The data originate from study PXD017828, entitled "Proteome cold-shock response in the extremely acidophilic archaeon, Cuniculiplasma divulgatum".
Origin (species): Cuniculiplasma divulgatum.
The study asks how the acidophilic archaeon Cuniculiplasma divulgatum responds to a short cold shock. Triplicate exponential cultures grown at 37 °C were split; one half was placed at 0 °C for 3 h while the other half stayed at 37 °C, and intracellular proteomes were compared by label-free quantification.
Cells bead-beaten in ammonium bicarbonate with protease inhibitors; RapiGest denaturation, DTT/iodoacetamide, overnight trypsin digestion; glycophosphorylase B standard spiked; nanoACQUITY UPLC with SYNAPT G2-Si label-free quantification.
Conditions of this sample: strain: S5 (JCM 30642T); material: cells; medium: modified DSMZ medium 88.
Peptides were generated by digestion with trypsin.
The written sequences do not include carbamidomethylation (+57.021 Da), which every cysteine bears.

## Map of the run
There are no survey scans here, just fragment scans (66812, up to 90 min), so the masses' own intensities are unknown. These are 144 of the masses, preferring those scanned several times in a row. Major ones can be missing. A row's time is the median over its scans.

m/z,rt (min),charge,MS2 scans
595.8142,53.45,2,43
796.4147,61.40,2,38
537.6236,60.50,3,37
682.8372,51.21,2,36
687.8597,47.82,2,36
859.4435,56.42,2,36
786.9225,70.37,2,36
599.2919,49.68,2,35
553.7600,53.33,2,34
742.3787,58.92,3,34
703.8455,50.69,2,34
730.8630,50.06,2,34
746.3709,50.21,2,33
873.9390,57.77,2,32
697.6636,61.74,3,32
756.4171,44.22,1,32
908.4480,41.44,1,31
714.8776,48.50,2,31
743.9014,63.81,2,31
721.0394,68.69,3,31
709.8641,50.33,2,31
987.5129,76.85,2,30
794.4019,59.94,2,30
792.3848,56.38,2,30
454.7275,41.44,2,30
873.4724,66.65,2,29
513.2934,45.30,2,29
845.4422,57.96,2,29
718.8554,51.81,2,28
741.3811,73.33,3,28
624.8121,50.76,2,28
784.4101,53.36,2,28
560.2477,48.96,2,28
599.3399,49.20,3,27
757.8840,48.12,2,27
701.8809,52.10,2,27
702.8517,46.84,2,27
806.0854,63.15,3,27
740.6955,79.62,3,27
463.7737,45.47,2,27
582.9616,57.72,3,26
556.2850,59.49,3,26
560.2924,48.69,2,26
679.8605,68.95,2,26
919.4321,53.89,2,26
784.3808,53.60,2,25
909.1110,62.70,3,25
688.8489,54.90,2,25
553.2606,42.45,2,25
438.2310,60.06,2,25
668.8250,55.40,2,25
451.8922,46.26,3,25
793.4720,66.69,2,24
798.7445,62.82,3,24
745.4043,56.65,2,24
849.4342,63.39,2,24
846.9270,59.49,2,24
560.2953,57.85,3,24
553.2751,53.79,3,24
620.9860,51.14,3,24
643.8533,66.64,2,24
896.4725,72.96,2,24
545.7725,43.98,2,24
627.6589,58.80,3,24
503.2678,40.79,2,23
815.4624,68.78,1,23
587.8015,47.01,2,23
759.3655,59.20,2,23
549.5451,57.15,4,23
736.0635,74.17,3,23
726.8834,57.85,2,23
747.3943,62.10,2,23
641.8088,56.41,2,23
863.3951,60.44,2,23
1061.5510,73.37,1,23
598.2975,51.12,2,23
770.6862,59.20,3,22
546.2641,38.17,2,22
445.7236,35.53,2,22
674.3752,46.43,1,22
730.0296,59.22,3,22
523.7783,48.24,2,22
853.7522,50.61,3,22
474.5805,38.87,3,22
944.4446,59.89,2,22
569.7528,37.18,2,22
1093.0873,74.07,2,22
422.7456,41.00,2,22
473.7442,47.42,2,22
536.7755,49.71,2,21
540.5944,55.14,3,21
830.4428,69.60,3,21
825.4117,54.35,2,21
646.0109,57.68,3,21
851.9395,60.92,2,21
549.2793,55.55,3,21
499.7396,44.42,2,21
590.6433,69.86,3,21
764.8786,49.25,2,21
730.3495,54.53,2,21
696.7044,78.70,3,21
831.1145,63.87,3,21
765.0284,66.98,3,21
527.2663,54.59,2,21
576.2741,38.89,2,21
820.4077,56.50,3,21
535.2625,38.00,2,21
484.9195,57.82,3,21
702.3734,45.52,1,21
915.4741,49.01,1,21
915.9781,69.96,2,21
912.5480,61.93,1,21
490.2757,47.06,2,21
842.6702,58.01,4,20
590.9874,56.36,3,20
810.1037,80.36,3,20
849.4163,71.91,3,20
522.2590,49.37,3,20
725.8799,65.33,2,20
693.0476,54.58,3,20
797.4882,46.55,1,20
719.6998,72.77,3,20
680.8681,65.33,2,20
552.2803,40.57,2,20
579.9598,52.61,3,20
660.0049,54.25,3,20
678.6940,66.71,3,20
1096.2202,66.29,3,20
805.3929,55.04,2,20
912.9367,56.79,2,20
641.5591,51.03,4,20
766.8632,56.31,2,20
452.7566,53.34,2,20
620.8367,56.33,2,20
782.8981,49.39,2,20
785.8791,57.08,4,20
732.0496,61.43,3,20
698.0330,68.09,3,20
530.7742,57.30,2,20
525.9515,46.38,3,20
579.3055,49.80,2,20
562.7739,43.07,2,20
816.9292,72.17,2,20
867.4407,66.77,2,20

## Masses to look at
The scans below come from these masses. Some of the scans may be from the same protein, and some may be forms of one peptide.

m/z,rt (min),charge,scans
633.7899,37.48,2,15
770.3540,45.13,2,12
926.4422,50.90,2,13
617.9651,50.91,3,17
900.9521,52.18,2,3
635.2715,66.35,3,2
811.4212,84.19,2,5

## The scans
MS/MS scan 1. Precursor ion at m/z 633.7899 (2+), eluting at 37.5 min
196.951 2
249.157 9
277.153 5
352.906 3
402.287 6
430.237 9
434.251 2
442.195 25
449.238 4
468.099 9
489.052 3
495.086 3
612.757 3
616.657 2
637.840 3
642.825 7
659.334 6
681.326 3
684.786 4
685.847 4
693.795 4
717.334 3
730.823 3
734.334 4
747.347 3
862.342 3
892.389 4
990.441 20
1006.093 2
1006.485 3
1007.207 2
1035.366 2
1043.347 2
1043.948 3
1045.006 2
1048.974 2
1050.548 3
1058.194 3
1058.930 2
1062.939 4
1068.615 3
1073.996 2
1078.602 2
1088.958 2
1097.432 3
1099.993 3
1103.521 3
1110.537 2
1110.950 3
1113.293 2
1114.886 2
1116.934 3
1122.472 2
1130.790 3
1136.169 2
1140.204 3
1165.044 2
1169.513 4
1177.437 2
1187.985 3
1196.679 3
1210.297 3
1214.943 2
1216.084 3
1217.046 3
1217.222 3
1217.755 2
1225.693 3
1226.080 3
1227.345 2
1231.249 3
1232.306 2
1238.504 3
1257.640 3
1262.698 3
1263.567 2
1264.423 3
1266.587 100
Putative IDs: {"YLENNVEEEK": "strong"}
Annotated peaks: 1266.587: prec | 990.441: y8 | 249.157: a2 | 277.153: b2 | 747.347: y6 | 1103.521: y9

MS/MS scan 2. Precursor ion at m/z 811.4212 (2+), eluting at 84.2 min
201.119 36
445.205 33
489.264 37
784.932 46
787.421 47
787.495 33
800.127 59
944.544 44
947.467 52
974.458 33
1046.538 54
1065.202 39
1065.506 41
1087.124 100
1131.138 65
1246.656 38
Putative IDs: {"DLFSLVEESIVENK": "strong"}
Annotated peaks: 1046.538: y9 | 947.467: y8 | 1246.656: y11 | 489.264: y4 | 445.205: b4-H2O

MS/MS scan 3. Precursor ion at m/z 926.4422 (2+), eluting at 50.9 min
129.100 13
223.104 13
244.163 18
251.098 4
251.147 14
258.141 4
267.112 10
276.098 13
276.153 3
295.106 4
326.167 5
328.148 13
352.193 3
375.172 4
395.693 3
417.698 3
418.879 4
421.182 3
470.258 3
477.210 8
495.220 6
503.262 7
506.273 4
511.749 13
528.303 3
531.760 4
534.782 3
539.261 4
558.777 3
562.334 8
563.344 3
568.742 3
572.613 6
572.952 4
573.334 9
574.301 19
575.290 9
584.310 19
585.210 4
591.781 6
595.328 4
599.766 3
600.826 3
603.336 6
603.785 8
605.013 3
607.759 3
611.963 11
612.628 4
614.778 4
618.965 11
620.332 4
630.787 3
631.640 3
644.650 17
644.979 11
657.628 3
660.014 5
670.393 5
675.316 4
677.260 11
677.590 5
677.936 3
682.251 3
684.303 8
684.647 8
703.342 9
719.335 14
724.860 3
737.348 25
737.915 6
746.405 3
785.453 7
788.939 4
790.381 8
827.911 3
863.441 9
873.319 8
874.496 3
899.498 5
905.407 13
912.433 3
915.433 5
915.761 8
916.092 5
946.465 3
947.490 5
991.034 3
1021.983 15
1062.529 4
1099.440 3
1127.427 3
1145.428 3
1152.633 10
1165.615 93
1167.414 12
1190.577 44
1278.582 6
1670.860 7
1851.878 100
Putative IDs: {"EEVHIEPLDSEAVCPK": "very strong"}
Annotated peaks: 1851.878: prec | 737.348: b6 | 574.301: y5 | 244.163: y2 | 719.335: b6-H2O | 905.407: y8 | 703.342: y6 | 790.381: y7 | 477.210: b4-H2O | 503.262: y4 | 495.220: b4 | 1278.582: b11 | 947.490: b8 | 675.316: b12^2 | 531.760: b9^2 | 1062.529: b9 | 724.860: b13^2 | 630.787: b11-H2O^2

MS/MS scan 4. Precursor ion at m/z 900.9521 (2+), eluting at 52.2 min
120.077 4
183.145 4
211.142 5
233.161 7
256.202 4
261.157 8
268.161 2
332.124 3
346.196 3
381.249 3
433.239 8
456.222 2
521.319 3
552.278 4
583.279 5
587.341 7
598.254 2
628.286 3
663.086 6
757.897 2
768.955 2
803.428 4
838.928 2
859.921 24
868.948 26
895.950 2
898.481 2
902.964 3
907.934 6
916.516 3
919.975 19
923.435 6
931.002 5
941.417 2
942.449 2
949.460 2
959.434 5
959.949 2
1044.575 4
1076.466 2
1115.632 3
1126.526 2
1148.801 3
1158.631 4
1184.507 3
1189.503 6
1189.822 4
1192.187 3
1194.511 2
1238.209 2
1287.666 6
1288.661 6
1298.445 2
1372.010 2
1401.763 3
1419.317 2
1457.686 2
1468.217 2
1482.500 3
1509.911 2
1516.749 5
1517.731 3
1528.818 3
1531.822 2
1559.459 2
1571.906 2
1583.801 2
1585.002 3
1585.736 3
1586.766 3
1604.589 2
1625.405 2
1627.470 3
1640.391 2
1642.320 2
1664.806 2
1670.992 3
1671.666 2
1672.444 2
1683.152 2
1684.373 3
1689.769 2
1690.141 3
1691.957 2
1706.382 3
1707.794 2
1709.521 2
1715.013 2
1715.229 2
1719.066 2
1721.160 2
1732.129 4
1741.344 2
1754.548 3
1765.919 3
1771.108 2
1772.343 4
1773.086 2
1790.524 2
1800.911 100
Putative IDs: {"ATDPDSVAEVQGGILSNK": "very weak"}
Annotated peaks: 261.157: y2 | 1044.575: y10

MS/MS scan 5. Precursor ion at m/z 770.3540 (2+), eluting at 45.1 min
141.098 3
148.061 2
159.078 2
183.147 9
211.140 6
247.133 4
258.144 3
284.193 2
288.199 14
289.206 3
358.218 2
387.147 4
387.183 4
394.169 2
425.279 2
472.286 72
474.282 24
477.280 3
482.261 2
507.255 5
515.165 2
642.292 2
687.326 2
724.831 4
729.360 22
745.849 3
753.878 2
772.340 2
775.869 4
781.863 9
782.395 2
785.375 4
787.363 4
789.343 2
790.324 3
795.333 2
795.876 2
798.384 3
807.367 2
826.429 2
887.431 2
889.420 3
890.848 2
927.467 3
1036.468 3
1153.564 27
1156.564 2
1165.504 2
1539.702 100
Putative IDs: {"AADEPETAIYTCAK": "strong"}
Annotated peaks: 1539.702: prec | 1153.564: y10 | 387.147: b4 | 927.467: y8 | 642.292: y5 | 826.429: y7

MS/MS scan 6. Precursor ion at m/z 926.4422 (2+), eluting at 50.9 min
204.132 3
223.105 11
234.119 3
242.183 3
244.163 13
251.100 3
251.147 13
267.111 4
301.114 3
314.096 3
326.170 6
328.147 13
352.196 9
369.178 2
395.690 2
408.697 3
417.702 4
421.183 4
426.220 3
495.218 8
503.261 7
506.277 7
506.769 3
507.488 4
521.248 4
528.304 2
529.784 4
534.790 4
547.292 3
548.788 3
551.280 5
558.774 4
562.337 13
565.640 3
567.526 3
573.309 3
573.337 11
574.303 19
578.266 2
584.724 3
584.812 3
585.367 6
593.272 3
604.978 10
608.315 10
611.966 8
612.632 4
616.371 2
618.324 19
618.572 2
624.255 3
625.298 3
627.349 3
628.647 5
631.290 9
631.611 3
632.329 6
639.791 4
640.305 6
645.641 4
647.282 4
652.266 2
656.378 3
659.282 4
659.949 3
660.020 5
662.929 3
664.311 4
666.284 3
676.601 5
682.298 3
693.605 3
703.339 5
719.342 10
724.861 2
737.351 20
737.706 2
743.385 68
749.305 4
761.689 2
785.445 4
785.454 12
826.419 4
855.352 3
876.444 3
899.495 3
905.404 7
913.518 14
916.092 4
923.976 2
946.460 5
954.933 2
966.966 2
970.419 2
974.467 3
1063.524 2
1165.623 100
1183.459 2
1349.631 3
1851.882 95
The same precursor as scan 3 and at about the same time. The peaks in common include scan 3's b4, b6, b13^2, y2, y4, y5, y6 and y8.
Putative IDs: {"EEVHIEPLDSEAVCPK": "strong"}
Annotated peaks: 1851.882: prec | 737.351: b6 | 574.303: y5 | 244.163: y2 | 719.342: b6-H2O | 608.315: b5 | 495.218: b4 | 905.404: y8 | 503.261: y4 | 703.339: y6 | 639.791: b11^2 | 1349.631: b12 | 724.861: b13^2

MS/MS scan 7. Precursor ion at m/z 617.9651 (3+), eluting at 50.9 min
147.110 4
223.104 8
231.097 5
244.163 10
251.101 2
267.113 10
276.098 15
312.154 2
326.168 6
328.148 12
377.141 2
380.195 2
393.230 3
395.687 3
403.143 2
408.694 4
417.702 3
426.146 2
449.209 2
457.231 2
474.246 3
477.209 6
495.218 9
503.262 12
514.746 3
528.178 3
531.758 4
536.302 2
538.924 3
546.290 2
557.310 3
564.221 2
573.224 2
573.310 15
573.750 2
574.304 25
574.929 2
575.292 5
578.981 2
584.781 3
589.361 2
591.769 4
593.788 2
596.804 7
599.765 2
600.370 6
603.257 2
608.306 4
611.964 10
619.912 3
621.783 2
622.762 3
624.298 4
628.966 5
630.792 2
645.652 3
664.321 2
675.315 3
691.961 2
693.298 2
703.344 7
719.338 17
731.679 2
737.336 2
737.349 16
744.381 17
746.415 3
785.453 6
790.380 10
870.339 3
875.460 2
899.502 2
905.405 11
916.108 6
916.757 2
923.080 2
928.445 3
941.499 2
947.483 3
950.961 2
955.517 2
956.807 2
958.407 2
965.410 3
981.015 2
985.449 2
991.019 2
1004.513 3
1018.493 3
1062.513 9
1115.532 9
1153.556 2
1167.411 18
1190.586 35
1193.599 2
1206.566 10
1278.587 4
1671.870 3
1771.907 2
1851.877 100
Same neutral mass as scan 3, at another charge and at about the same time. Recurring here: that scan's b11, b12^2, y2, y4, y5, y6, y7 and y8.
Putative IDs: {"EEVHIEPLDSEAVCPK": "very strong"}
Annotated peaks: 1851.877: prec | 574.304: y5 | 719.338: b6-H2O | 737.349: b6 | 503.262: y4 | 905.405: y8 | 244.163: y2 | 790.380: y7 | 611.964: prec-H2O^3 | 495.218: b4 | 1062.513: b9 | 1115.532: y10 | 703.344: y6 | 477.209: b4-H2O | 231.097: a2 | 608.306: b5 | 531.758: b9^2 | 1278.587: b11 | 408.694: b7-H2O^2 | 675.315: b12^2 | 417.702: b7^2 | 947.483: b8 | 474.246: b8^2 | 1018.493: y9 | 395.687: y7^2 | 403.143: internal-DSEA | 630.792: b11-H2O^2 | 380.195: internal-HIE

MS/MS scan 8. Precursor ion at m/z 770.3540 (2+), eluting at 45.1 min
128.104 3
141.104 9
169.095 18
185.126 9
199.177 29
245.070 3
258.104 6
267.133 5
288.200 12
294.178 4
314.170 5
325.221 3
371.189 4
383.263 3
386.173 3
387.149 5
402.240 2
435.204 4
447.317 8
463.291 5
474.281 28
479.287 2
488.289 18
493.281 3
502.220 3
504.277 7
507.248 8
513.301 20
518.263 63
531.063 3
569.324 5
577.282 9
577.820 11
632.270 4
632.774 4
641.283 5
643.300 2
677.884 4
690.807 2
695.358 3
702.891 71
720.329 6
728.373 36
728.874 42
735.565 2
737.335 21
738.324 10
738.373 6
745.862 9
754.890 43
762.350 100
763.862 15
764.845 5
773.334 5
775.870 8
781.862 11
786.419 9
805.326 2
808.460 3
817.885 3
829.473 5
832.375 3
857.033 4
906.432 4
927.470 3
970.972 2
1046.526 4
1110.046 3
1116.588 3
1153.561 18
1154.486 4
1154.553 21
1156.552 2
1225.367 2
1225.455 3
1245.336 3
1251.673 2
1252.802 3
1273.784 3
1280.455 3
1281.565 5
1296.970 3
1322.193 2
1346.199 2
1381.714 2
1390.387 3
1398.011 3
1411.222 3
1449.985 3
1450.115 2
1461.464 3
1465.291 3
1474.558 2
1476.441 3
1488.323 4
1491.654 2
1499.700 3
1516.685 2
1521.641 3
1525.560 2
Same precursor as scan 5 and at about the same time. Recurring here: scan 5's b4, y8 and y10.
Putative IDs: {"AADEPETAIYTCAK": "weak"}
Annotated peaks: 1153.561: y10 | 577.282: y10^2 | 258.104: b3 | 387.149: b4 | 927.470: y8 | 690.807: y12-NH3^2

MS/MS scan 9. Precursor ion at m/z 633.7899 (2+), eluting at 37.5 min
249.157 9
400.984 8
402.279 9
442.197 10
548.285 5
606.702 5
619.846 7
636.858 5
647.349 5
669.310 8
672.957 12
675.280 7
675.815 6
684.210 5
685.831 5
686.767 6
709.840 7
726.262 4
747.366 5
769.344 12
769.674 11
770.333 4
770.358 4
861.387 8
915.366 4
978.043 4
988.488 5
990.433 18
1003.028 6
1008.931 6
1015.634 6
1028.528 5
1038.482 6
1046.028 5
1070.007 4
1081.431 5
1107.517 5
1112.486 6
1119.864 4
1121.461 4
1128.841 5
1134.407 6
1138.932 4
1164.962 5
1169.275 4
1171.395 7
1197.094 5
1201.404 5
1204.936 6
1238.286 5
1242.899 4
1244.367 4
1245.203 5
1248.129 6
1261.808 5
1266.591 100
Putative IDs: {"YLENNVEEEK": "strong"}
Annotated peaks: 1266.591: prec | 990.433: y8 | 249.157: a2 | 861.387: y7 | 747.366: y6

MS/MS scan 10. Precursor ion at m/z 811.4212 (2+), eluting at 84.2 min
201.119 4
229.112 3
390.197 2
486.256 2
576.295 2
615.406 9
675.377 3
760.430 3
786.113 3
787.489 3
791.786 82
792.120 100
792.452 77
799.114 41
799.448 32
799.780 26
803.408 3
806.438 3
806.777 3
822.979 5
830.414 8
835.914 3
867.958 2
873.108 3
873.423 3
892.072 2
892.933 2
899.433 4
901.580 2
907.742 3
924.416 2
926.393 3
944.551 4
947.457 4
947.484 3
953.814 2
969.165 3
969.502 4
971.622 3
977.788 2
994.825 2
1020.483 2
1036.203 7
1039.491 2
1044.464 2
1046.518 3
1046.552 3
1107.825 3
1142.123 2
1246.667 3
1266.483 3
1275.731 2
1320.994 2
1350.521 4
Same precursor as scan 2 and at about the same time. The peaks in common include scan 2's y8, y9 and y11.
Putative IDs: {"DLFSLVEESIVENK": "strong"}
Annotated peaks: 201.119: a2 | 947.457: y8 | 1046.552: y9 | 675.377: b6 | 1246.667: y11 | 390.197: y3 | 576.295: b5 | 1020.483: b9

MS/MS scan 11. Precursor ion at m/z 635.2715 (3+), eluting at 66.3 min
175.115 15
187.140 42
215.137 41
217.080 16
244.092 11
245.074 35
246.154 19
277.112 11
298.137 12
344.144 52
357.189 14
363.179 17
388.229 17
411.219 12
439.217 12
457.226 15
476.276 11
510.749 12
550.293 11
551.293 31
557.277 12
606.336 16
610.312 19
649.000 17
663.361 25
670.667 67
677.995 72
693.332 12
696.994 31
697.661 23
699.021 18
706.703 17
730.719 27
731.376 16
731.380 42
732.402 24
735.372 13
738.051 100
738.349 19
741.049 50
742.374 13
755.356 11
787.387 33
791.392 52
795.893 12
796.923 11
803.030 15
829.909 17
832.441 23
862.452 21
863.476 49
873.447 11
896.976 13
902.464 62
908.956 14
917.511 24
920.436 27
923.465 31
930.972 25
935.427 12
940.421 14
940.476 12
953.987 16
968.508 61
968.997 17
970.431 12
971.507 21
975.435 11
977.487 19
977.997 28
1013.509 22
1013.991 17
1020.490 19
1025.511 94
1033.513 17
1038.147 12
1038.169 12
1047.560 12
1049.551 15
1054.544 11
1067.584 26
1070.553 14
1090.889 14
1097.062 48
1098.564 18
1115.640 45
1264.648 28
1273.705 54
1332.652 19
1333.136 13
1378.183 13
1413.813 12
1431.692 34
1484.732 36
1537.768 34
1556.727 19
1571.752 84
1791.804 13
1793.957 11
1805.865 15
Putative IDs: unknown

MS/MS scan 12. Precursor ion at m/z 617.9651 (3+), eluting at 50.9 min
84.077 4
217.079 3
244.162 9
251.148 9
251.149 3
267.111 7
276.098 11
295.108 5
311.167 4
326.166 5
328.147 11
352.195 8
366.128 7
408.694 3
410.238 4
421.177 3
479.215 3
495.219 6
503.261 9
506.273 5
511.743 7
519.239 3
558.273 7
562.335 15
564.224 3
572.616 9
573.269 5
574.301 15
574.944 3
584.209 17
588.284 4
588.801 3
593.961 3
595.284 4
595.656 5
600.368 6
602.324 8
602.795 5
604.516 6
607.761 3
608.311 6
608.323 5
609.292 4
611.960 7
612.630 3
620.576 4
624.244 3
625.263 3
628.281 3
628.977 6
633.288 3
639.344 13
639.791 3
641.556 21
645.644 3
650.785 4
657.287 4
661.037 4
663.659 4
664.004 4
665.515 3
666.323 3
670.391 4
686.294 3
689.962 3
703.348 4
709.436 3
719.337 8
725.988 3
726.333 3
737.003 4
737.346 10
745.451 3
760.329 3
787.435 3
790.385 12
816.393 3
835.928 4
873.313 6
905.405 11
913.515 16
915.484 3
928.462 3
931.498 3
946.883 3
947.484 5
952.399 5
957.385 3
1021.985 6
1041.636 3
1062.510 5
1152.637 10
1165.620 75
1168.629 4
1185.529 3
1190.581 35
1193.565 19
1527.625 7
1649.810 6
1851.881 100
Same precursor as scan 7 and at about the same time. Shared peaks include scan 7's b8, b9, y2, y4, y5, y6, y7 and y8.
Putative IDs: {"EEVHIEPLDSEAVCPK": "very strong"}
Annotated peaks: 1851.881: prec | 574.301: y5 | 790.385: y7 | 905.405: y8 | 737.346: b6 | 503.261: y4 | 244.162: y2 | 719.337: b6-H2O | 611.960: prec-H2O^3 | 558.273: y10^2 | 608.311: b5 | 495.219: b4 | 947.484: b8 | 1062.510: b9 | 703.348: y6 | 408.694: b7-H2O^2 | 639.791: b11^2 | 816.393: b7-H2O

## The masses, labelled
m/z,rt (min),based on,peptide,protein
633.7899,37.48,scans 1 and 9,YLENNVEEEK,Uncharacterized protein (A0A1R4A7M6)
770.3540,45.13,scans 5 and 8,AADEPETAIYTCAK,Transcription factor S (A0A1N5SU68)
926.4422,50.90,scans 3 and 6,EEVHIEPLDSEAVCPK,Transcription factor S (A0A1N5SU68)
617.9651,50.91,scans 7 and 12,EEVHIEPLDSEAVCPK,Transcription factor S (A0A1N5SU68)
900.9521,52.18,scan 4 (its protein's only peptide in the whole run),ATDPDSVAEVQGGILSNK (only a guess),"Uncharacterized protein (A0A1R4A6B4), if the peptide is right (rests on one peptide)"
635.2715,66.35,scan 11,no label,-
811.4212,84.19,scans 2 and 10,DLFSLVEESIVENK,Uncharacterized protein (A0A1R4A7M6)

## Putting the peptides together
- Scans 1, 2, 9 and 10: 2 peptides of Uncharacterized protein (CPM_1157, A0A1R4A7M6). These scans cover residues 356-365 and 471-484 of its 556 residues.
- Scans 3, 5, 6, 7 and 12: 2 peptides of Transcription factor S (CPM_0328, A0A1N5SU68). These scans cover residues 50-65 and 80-93 of its 101 residues. Scan 8 may belong here too.